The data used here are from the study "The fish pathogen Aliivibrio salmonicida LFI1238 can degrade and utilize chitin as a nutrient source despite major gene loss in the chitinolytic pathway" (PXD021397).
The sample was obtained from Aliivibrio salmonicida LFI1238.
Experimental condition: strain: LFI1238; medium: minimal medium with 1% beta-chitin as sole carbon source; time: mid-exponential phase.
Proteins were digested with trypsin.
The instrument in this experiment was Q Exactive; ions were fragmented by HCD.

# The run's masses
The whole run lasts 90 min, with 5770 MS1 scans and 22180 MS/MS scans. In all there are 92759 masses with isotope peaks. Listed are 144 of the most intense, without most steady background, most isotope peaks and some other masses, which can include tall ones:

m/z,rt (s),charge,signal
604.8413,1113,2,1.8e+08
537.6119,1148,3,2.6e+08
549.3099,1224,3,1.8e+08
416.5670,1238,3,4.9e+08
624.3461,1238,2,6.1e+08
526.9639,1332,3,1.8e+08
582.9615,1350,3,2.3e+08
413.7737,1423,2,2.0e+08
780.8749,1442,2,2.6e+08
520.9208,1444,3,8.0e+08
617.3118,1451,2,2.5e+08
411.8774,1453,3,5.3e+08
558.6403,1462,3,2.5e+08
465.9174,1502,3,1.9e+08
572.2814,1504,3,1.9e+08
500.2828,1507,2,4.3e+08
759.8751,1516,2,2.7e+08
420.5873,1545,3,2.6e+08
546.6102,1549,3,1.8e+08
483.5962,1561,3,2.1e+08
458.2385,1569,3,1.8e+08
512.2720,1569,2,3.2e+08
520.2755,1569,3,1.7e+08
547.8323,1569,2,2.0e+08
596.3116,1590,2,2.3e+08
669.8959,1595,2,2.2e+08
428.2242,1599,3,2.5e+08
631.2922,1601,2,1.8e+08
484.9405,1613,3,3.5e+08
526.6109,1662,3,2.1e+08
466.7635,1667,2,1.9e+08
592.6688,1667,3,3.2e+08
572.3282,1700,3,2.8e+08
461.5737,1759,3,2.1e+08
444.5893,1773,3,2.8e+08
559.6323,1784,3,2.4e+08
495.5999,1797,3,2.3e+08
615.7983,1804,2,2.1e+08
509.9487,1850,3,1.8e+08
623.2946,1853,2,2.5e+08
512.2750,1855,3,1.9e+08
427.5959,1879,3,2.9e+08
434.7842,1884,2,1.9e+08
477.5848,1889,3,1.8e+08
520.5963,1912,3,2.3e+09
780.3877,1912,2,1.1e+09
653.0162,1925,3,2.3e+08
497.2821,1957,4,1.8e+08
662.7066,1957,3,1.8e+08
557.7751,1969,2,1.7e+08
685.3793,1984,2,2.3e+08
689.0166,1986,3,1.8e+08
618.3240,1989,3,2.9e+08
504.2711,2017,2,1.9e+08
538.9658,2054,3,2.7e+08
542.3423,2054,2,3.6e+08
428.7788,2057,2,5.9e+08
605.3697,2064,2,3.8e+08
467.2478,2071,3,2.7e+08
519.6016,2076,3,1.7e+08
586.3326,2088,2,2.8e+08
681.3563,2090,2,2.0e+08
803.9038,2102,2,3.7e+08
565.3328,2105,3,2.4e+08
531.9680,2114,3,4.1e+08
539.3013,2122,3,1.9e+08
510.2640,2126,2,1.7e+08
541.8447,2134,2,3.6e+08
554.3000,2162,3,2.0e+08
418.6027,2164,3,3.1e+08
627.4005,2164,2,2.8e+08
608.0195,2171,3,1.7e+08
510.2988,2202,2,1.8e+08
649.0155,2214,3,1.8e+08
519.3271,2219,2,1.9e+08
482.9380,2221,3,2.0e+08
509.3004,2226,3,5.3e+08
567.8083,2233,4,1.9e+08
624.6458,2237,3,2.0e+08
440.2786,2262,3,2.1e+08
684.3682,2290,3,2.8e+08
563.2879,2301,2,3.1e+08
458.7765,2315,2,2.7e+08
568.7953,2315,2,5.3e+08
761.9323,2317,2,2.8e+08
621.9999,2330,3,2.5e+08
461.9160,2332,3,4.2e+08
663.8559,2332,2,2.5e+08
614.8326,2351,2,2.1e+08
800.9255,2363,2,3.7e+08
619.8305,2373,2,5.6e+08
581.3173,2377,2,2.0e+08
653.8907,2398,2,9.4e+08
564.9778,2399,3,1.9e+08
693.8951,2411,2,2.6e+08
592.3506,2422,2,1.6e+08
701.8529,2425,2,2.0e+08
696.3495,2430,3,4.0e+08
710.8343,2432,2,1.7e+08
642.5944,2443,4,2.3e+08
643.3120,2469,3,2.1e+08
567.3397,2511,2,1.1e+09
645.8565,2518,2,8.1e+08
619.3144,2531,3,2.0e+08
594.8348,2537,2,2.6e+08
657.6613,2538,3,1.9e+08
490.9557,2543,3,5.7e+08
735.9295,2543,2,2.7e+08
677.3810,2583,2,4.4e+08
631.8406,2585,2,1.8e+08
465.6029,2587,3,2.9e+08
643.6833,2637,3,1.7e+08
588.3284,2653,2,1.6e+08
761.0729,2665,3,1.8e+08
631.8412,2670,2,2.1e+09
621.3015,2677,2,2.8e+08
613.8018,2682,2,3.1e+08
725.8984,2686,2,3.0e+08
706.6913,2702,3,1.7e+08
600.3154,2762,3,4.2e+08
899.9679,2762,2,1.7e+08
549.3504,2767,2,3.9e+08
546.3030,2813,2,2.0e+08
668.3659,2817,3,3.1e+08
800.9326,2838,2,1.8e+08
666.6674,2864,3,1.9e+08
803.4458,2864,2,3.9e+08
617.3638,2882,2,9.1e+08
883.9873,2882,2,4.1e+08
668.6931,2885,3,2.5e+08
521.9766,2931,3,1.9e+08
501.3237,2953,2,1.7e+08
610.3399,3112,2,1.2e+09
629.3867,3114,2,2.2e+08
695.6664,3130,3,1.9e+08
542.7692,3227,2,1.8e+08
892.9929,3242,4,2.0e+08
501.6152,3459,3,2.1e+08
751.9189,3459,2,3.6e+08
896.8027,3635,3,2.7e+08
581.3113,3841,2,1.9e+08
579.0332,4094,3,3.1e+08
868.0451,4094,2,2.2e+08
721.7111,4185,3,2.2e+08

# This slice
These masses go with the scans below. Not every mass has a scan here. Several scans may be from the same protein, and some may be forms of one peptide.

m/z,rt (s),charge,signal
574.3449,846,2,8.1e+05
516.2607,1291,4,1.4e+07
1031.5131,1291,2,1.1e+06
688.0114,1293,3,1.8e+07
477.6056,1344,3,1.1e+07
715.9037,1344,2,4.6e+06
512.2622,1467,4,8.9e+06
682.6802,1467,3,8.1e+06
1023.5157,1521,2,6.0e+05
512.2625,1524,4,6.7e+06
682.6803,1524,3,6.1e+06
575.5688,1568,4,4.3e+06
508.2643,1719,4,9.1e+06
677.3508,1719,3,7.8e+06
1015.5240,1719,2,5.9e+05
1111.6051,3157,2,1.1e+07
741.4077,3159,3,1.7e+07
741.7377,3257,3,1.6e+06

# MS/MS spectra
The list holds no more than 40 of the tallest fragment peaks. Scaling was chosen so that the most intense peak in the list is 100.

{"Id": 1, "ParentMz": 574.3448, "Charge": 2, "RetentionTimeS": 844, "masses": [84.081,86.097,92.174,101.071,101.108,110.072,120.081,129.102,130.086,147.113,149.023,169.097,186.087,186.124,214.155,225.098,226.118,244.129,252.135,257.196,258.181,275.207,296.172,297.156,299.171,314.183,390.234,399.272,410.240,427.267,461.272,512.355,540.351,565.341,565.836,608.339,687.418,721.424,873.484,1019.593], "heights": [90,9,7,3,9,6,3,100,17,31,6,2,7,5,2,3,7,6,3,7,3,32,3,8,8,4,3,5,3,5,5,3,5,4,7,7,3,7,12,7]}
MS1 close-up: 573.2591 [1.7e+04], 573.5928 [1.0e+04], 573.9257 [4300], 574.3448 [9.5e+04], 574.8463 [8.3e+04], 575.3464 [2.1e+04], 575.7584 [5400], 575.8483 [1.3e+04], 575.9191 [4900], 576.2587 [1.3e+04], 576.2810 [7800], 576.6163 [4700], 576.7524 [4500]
Explained peaks: y1+ = 147.113; y2+ = 275.207; y3+ = 390.234; y4+ = 461.272; y5+ = 608.339; y6+ = 721.424; y9+ = 1019.593; b2+ = 186.124; b3+ = 314.183; b4+ = 427.267; b5+ = 540.351; b6+ = 687.418; b8+ = 873.484; y1-H2O+ = 129.102; y1-NH3+ = 130.086; y2-H2O+ = 257.196; y2-NH3+ = 258.181; b2-NH3+ = 169.097; b3-H2O+ = 296.172; b3-NH3+ = 297.156; b4-NH3+ = 410.240; a1+ = 101.108; a4+ = 399.272; a5+ = 512.355; prec-H2O++ = 565.341; prec-NH3++ = 565.836; int(GQ) = 186.087; int(DK) = 244.129; int(GQI) = 299.171; imm K-NH3 = 84.081; imm L/I = 86.097; imm Q = 101.071; imm F = 120.081
Sequence: KGQILFADKK
Confidence in the match: firm, 99%
From: Na(+)-translocating NADH-quinone reductase subunit A (nqrA, B6EIC3)

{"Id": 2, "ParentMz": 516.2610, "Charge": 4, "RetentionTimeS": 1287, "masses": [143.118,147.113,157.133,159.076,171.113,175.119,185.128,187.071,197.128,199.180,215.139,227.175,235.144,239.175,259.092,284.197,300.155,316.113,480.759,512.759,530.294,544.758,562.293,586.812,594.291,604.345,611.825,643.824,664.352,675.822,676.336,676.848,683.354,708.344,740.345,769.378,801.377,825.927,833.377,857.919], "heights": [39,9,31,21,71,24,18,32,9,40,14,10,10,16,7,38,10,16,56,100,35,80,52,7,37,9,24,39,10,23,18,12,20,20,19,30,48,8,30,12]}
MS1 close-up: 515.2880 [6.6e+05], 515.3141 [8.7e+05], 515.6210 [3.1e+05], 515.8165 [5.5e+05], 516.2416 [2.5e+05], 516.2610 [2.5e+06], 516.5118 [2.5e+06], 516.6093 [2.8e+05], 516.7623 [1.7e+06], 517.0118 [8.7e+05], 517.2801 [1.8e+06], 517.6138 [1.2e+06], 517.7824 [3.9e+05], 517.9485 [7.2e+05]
Explained peaks: y1+ = 175.119; y9++ = 544.758; y10++ = 594.291; y11++ = 675.822; y12++ = 740.345; y14++ = 833.377; b2+ = 171.113; b3+ = 284.197; y6-CH4SO+ = 664.352; y9-CH4SO++ = 512.759; y10-CH4SO++ = 562.293; y11-CH4SO++ = 643.824; y12-CH4SO++ = 708.344; y14-CH4SO++ = 801.377; a2+ = 143.118; int(LGE) = 300.155; int(GEE) = 316.113
Sequence: VALLGEEYVGM[Oxidation]RPTM[Oxidation]HAR
Confidence in the match: good, 90%
From: Na(+)-translocating NADH-quinone reductase subunit A (nqrA, B6EIC3)

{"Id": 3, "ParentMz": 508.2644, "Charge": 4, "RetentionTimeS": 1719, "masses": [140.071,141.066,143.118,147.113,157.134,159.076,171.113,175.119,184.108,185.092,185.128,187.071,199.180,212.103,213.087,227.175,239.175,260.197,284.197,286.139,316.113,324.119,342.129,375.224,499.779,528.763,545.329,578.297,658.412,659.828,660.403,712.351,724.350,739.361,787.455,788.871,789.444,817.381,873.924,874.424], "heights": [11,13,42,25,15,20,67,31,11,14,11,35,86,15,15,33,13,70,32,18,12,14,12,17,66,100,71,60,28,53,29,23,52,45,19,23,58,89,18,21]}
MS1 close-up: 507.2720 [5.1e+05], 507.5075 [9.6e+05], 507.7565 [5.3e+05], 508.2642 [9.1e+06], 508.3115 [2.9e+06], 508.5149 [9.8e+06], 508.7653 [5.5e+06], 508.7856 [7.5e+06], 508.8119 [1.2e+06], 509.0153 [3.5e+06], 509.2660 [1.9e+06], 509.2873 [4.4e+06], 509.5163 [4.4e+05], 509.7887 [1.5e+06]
Compared with scan 2, this peptide measures about 31.99 Da lighter. Recurring here: scan 2's b2+, b3+ and y1+. Shifted by that mass, divided by the ion's charge: scan 2's y9++ to 528.763, y10++ to 578.297, y11++ to 659.828, y12++ to 724.350, y14++ to 817.381.
Explained peaks: y1+ = 175.119; y6+ = 712.351; y9++ = 528.763; y10++ = 578.297; y11++ = 659.828; y12++ = 724.350; y13++ = 788.871; y14++ = 817.381; y15++ = 873.924; b2+ = 171.113; b3+ = 284.197; a2+ = 143.118; int(AL-CO) = 157.134; int(GE-CO) = 159.076; int(AL) = 185.128; int(GE) = 187.071; int(LL-CO) = 199.180; int(LL) = 227.175; int(GEE) = 316.113; y15++ 13C = 874.424
Sequence: VALLGEEYVGMRPTMHAR
Confidence in the match: firm, 99%
From: Na(+)-translocating NADH-quinone reductase subunit A (nqrA, B6EIC3)
Likely interfering peptide: QTELGLDLK (2+, m/z 508.79): y1+ = 147.113; y2+ = 260.197; y3+ = 375.224; y5+ = 545.329; y6+ = 658.412; y7+ = 787.455

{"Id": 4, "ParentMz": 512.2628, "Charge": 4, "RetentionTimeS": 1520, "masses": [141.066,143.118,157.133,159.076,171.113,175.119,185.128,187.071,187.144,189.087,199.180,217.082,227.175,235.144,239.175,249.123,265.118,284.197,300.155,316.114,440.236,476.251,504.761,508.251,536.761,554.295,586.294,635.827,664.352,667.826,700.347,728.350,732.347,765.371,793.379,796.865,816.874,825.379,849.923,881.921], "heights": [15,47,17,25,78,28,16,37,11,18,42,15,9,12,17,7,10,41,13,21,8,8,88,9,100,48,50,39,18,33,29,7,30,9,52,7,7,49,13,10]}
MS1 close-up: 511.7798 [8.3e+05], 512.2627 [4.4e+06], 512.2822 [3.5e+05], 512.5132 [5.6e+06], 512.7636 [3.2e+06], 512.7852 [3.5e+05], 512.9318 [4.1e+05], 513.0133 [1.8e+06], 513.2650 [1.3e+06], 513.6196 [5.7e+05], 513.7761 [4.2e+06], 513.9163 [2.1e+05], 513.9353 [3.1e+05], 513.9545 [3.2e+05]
Compared with scan 2, this peptide measures about 15.99 Da lighter. Shared peaks include scan 2's b2+, b3+ and y1+. Shifted by that mass, divided by the ion's charge: scan 2's y9++ to 536.761, y10++ to 586.294, y11++ to 667.826, y12++ to 732.347, y14++ to 825.379.
Explained peaks: y1+ = 175.119; y6+ = 728.350; y8++ = 508.251; y9++ = 536.761; y10++ = 586.294; y11++ = 667.826; y12++ = 732.347; y13++ = 796.865; y14++ = 825.379; y15++ = 881.921; b2+ = 171.113; b3+ = 284.197; y6-CH4SO+ = 664.352; y8-CH4SO++ = 476.251; y9-CH4SO++ = 504.761; y10-CH4SO++ = 554.295; y11-CH4SO++ = 635.827; y12-CH4SO++ = 700.347; y14-CH4SO++ = 793.379; y14-NH3++ = 816.874; y15-CH4SO++ = 849.923; a2+ = 143.118; int(AL-CO) = 157.133; int(GE-CO) = 159.076; int(AL) = 185.128; int(GE) = 187.071; int(LL-CO) = 199.180; int(LL) = 227.175; int(LGE) = 300.155; int(GEE) = 316.114
Sequence: VALLGEEYVGMRPTM[Oxidation]HAR
Confidence in the match: good, 95%
From: Na(+)-translocating NADH-quinone reductase subunit A (nqrA, B6EIC3)

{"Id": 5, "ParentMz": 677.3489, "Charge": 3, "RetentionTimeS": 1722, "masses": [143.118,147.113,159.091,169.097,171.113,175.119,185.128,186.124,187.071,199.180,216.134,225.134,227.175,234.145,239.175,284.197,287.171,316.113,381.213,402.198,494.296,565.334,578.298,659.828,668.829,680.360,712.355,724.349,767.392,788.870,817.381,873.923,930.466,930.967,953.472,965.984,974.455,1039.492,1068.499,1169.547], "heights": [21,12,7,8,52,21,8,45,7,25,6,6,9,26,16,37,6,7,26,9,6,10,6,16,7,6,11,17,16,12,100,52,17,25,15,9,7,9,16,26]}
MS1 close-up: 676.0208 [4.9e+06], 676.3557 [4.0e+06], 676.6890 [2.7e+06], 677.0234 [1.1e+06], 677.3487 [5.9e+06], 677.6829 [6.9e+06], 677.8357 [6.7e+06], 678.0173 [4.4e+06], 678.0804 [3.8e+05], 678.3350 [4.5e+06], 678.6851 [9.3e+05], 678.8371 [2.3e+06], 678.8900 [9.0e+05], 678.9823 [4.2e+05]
The same neutral mass as scan 3, in a different charge state and at about the same time. Recurring here: that scan's y1+, y6+, y10++, y11++, y12++, y13++, y14++ and y15++.
Explained peaks: y1+ = 175.119; y6+ = 712.355; y10++ = 578.298; y11++ = 659.828; y12++ = 724.349; y13++ = 788.870; y14++ = 817.381; y15++ = 873.923; y16++ = 930.466; y17++ = 965.984; b2+ = 171.113; b3+ = 284.197; y9-NH3+ = 1039.492; b6-H2O+ = 565.334; a2+ = 143.118; int(AL) = 185.128; int(GE) = 187.071; int(LL-CO) = 199.180; int(LL) = 227.175; int(GEE) = 316.113; y16++ 13C = 930.967
Sequence: VALLGEEYVGMRPTMHAR
Confidence in the match: firm, 99%
From: Na(+)-translocating NADH-quinone reductase subunit A (nqrA, B6EIC3)
Likely interfering peptide: GKTDWSDAIFSK (2+, m/z 677.84): y1+ = 147.113; b2+ = 186.124; y2+ = 234.145; b3+ = 287.171; y3+ = 381.213; b4+ = 402.198; y4+ = 494.296; y6+ = 680.360; y7+ = 767.392; y8+ = 953.472; b9+ = 974.455; y9+ = 1068.499; y10+ = 1169.547

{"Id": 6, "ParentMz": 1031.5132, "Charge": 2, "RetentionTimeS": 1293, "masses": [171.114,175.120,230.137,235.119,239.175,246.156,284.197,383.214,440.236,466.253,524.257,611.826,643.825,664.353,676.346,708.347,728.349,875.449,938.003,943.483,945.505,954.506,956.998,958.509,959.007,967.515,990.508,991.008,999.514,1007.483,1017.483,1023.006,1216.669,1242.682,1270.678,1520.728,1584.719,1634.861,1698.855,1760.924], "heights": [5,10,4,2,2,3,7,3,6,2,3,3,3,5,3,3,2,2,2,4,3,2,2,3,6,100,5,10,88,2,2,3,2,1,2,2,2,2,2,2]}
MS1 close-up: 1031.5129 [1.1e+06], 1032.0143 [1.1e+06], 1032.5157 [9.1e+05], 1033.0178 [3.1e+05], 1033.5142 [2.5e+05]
The same neutral mass as scan 2, at another charge and at about the same time. The peaks in common include that scan's b2+, b3+ and y1+.
Explained peaks: y1+ = 175.120; y2+ = 246.156; y3+ = 383.214; y6+ = 728.349; b2+ = 171.114; b3+ = 284.197; b8+ = 875.449; y4-CH4SO+ = 466.253; y6-CH4SO+ = 664.353; b12-CH4SO+ = 1270.678; prec-CH4SO++ = 999.514; prec-NH3++ = 1023.006
Sequence: VALLGEEYVGM[Oxidation]RPTM[Oxidation]HAR
Confidence in the match: good, 90%
From: Na(+)-translocating NADH-quinone reductase subunit A (nqrA, B6EIC3)

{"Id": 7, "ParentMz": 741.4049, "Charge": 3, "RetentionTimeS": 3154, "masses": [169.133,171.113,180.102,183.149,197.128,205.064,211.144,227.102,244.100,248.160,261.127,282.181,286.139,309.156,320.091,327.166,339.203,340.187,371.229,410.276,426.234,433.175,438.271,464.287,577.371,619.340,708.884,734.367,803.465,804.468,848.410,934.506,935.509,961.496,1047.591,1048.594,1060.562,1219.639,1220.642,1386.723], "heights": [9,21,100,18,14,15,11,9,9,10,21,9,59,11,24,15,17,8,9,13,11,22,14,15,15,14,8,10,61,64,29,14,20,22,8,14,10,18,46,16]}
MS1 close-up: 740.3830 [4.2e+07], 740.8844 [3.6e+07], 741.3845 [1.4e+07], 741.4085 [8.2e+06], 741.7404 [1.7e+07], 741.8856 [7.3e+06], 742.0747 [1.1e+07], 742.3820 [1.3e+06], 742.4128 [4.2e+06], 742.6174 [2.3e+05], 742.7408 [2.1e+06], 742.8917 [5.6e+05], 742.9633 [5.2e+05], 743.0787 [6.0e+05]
Explained peaks: y2+ = 248.160; y6+ = 619.340; y7+ = 734.367; y8+ = 848.410; y9+ = 961.496; y10+ = 1060.562; y13+ = 1386.723; b2+ = 171.113; b3+ = 286.139; int(PIA) = 282.181; int(PTQ-H2O) = 309.156; int(PTQ) = 327.166; int(PIAG) = 339.203; int(VPTQ) = 426.234; int(PIAGV) = 438.271
Sequence: GLDLPIAGVPTQVINDGNSITK
Confidence in the match: good, 90%
From: Na(+)-translocating NADH-quinone reductase subunit A (nqrA, B6EIC3)
Likely interfering peptide: IM[Oxidation]GDLMPELGFLK (2+, m/z 740.38): b2+ = 261.127; b4+ = 433.175; y4+ = 464.287; y5+ = 577.371; y7+ = 803.465; y8+ = 934.506; y9+ = 1047.591; y11+ = 1219.639

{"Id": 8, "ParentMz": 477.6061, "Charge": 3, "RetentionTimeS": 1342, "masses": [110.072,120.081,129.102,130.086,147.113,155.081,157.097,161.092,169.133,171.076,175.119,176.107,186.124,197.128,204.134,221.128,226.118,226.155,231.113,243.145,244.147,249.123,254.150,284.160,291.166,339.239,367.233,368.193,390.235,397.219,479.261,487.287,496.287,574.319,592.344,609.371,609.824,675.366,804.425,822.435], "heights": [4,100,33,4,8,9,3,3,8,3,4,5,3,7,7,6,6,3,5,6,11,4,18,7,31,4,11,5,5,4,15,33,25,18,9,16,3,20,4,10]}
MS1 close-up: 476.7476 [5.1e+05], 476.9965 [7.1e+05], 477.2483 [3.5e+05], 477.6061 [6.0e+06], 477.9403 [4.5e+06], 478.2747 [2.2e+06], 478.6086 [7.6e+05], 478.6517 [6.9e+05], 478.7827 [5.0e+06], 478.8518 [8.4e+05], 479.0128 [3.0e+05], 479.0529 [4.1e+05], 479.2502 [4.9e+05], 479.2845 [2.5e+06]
Explained peaks: y1+ = 147.113; y2+ = 204.134; y3+ = 291.166; y4+ = 390.235; y5+ = 487.287; y5++ = 244.147; y6+ = 574.319; y7+ = 675.366; y8+ = 822.435; b2+ = 243.145; b4+ = 397.219; b5+ = 496.287; b6+ = 609.371; y1-H2O+ = 129.102; y1-NH3+ = 130.086; y2-H2O+ = 186.124; y8-H2O+ = 804.425; b2-NH3+ = 226.118; b5-NH3+ = 479.261; b6-NH3+ = 592.344; int(PG) = 155.081; int(GV) = 157.097; int(PV-CO) = 169.133; int(PV) = 197.128; int(FT-CO) = 221.128; int(FT-H2O) = 231.113; int(FT) = 249.123; int(PGV) = 254.150; int(SPV) = 284.160; int(PGVI) = 367.233; int(NPGV) = 368.193; imm F = 120.081
Sequence: KNPGVIFTSPVSGK
Confidence in the match: firm, 99%
From: Na(+)-translocating NADH-quinone reductase subunit A (nqrA, B6EIC3)

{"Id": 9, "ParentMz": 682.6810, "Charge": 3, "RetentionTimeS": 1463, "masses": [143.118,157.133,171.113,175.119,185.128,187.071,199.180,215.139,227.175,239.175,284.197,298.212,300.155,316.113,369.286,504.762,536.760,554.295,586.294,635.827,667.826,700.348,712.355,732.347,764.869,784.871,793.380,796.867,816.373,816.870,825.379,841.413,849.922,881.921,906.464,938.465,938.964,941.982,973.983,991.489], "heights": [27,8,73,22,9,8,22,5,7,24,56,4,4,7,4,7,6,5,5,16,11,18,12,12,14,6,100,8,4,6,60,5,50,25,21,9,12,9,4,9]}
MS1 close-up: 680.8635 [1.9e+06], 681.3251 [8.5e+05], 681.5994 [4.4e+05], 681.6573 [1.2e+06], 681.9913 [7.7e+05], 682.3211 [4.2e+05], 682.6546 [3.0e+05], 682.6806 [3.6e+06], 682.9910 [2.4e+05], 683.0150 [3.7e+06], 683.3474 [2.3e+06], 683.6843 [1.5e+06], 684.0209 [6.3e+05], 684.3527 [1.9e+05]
Same neutral mass as scan 4, in a different charge state. A modification may sit on another residue here, which would move the fragments between the two sites. Shared peaks include scan 4's y1+, y9++, y10++, y11++, y12++, y13++, y14++ and y15++.
Explained peaks: y1+ = 175.119; y6+ = 712.355; y9++ = 536.760; y10++ = 586.294; y11++ = 667.826; y12++ = 732.347; y13++ = 796.867; y14++ = 825.379; y15++ = 881.921; y16++ = 938.465; y17++ = 973.983; b2+ = 171.113; b3+ = 284.197; y9-CH4SO++ = 504.762; y10-CH4SO++ = 554.295; y11-CH4SO++ = 635.827; y12-CH4SO++ = 700.348; y13-CH4SO++ = 764.869; y14-CH4SO++ = 793.380; y14-H2O++ = 816.373; y14-NH3++ = 816.870; y15-CH4SO++ = 849.922; y16-CH4SO++ = 906.464; y17-CH4SO++ = 941.982; a2+ = 143.118; int(AL-CO) = 157.133; int(AL) = 185.128; int(GE) = 187.071; int(LL-CO) = 199.180; int(LL) = 227.175; int(ALL) = 298.212; int(LGE) = 300.155; int(GEE) = 316.113; y16++ 13C = 938.964
Sequence: VALLGEEYVGM[Oxidation]RPTMHAR
Confidence in the match: good, 95%
From: Na(+)-translocating NADH-quinone reductase subunit A (nqrA, B6EIC3)

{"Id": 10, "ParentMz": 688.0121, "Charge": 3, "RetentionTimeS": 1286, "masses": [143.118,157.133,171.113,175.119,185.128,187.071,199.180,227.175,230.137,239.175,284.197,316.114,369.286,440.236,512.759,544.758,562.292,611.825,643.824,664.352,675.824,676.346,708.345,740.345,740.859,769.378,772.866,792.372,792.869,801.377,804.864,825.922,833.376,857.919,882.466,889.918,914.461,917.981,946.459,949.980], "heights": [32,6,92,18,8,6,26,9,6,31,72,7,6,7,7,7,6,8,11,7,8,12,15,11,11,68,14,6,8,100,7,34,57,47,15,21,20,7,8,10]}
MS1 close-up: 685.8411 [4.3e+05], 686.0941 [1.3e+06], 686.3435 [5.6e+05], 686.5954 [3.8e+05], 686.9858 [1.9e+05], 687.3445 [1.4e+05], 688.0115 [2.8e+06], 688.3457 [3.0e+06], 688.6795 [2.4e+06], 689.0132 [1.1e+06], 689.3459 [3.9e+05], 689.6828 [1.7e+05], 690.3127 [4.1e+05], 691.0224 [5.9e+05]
Same neutral mass as scan 2, at another charge and at about the same time. Shared peaks include scan 2's b2+, b3+, y1+, y9++, y11++, y12++ and y14++.
Explained peaks: y1+ = 175.119; y9++ = 544.758; y11++ = 675.824; y12++ = 740.345; y13++ = 804.864; y14++ = 833.376; y15++ = 889.918; y16++ = 946.459; b2+ = 171.113; b3+ = 284.197; y6-CH4SO+ = 664.352; y9-CH4SO++ = 512.759; y11-CH4SO++ = 643.824; y12-CH4SO++ = 708.345; y13-CH4SO++ = 772.866; y14-CH4SO++ = 801.377; y15-CH4SO++ = 857.919; y16-CH4SO++ = 914.461; a2+ = 143.118; int(GEE) = 316.114
Sequence: VALLGEEYVGM[Oxidation]RPTM[Oxidation]HAR
Confidence in the match: good, 90%
From: Na(+)-translocating NADH-quinone reductase subunit A (nqrA, B6EIC3)

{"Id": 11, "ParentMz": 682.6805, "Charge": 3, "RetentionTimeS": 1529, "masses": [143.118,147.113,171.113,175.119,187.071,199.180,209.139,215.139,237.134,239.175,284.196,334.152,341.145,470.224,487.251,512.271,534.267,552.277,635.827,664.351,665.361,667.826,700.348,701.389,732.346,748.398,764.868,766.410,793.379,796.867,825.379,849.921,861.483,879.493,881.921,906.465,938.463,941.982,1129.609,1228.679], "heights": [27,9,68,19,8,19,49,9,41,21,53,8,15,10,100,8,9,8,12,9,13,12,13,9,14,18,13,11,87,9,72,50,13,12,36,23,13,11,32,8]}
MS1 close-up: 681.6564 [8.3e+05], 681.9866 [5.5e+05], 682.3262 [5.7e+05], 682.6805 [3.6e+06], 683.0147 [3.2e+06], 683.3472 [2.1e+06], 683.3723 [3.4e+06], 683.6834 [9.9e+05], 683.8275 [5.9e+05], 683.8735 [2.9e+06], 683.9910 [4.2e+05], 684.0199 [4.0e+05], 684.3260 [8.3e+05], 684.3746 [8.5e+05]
The same precursor as scan 9. A modification may sit on another residue here, which would move the fragments between the two sites. Shared peaks include scan 9's b3+, y1+, y11++, y12++, y13++, y14++, y15++ and y16++.
Explained peaks: y1+ = 175.119; y11++ = 667.826; y12++ = 732.346; y13++ = 796.867; y14++ = 825.379; y15++ = 881.921; y16++ = 938.463; b2+ = 171.113; b3+ = 284.196; y6-CH4SO+ = 664.351; y11-CH4SO++ = 635.827; y12-CH4SO++ = 700.348; y13-CH4SO++ = 764.868; y14-CH4SO++ = 793.379; y15-CH4SO++ = 849.921; y16-CH4SO++ = 906.465; a2+ = 143.118
Sequence: VALLGEEYVGMRPTM[Oxidation]HAR
Confidence in the match: tentative, 50%
Also possible: VALLGEEYVGM[Oxidation]RPTMHAR, tentative, 40%
Too few site-determining ions to place the modification firmly.
From: Na(+)-translocating NADH-quinone reductase subunit A (nqrA, B6EIC3)

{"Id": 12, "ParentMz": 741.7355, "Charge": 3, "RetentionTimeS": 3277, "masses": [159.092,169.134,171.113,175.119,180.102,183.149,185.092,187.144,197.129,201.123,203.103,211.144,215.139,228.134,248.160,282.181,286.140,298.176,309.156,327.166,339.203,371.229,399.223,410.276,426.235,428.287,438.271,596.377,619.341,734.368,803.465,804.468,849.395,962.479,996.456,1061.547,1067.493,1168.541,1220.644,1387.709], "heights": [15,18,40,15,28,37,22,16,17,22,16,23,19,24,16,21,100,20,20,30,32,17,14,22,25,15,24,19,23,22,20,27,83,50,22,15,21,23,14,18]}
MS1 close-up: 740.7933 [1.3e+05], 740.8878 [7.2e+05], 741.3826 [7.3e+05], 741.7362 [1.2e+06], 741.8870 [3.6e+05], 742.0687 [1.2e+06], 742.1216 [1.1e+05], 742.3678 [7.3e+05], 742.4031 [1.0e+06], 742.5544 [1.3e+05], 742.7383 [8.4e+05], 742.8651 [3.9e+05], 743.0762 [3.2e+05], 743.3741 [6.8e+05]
Against scan 7, this peptide measures about 0.99 Da heavier. Shared peaks include that scan's b2+, b3+, y2+, y6+ and y7+. Moved by the same mass: scan 7's y8+ to 849.395, y9+ to 962.479, y10+ to 1061.547, y13+ to 1387.709.
Explained peaks: y2+ = 248.160; y6+ = 619.341; y7+ = 734.368; y8+ = 849.395; y9+ = 962.479; y10+ = 1061.547; y13+ = 1387.709; b2+ = 171.113; b3+ = 286.140; b4+ = 399.223; a4+ = 371.229; int(AGV) = 228.134; int(PIA) = 282.181; int(VPT) = 298.176; int(PTQ-H2O) = 309.156; int(PTQ) = 327.166; int(PIAG) = 339.203; int(VPTQ) = 426.235; int(PIAGV) = 438.271
Sequence: GLDLPIAGVPTQVIN[Deamidated]DGNSITK
Confidence in the match: good, 90%
From: Na(+)-translocating NADH-quinone reductase subunit A (nqrA, B6EIC3)

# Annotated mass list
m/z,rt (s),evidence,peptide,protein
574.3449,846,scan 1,KGQILFADKK,nqrA
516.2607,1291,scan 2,VALLGEEYVGM[Oxidation]RPTM[Oxidation]HAR,nqrA
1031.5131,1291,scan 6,VALLGEEYVGM[Oxidation]RPTM[Oxidation]HAR,nqrA
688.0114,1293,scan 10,VALLGEEYVGM[Oxidation]RPTM[Oxidation]HAR,nqrA
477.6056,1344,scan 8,KNPGVIFTSPVSGK,nqrA
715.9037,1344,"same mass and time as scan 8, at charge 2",KNPGVIFTSPVSGK,nqrA
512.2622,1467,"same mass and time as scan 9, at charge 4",VALLGEEYVGM[Oxidation]RPTMHAR,nqrA
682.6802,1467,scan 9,VALLGEEYVGM[Oxidation]RPTMHAR,nqrA
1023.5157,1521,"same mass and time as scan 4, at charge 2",VALLGEEYVGMRPTM[Oxidation]HAR,nqrA
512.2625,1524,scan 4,VALLGEEYVGMRPTM[Oxidation]HAR,nqrA
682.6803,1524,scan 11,VALLGEEYVGMRPTM[Oxidation]HAR (site uncertain),nqrA
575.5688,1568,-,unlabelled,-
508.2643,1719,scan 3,VALLGEEYVGMRPTMHAR,nqrA
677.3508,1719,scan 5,VALLGEEYVGMRPTMHAR,nqrA
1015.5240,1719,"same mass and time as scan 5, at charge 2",VALLGEEYVGMRPTMHAR,nqrA
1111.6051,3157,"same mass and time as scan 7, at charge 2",GLDLPIAGVPTQVINDGNSITK,nqrA
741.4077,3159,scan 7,GLDLPIAGVPTQVINDGNSITK,nqrA
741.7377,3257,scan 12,GLDLPIAGVPTQVIN[Deamidated]DGNSITK,nqrA

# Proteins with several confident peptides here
- Scans 1, 2, 3, 4, 5, 6, 7, 8, 9, 10, 11 and 12: 4 peptides of Na(+)-translocating NADH-quinone reductase subunit A (nqrA, B6EIC3). These scans cover residues 7-46 and 53-75 of its 446 residues.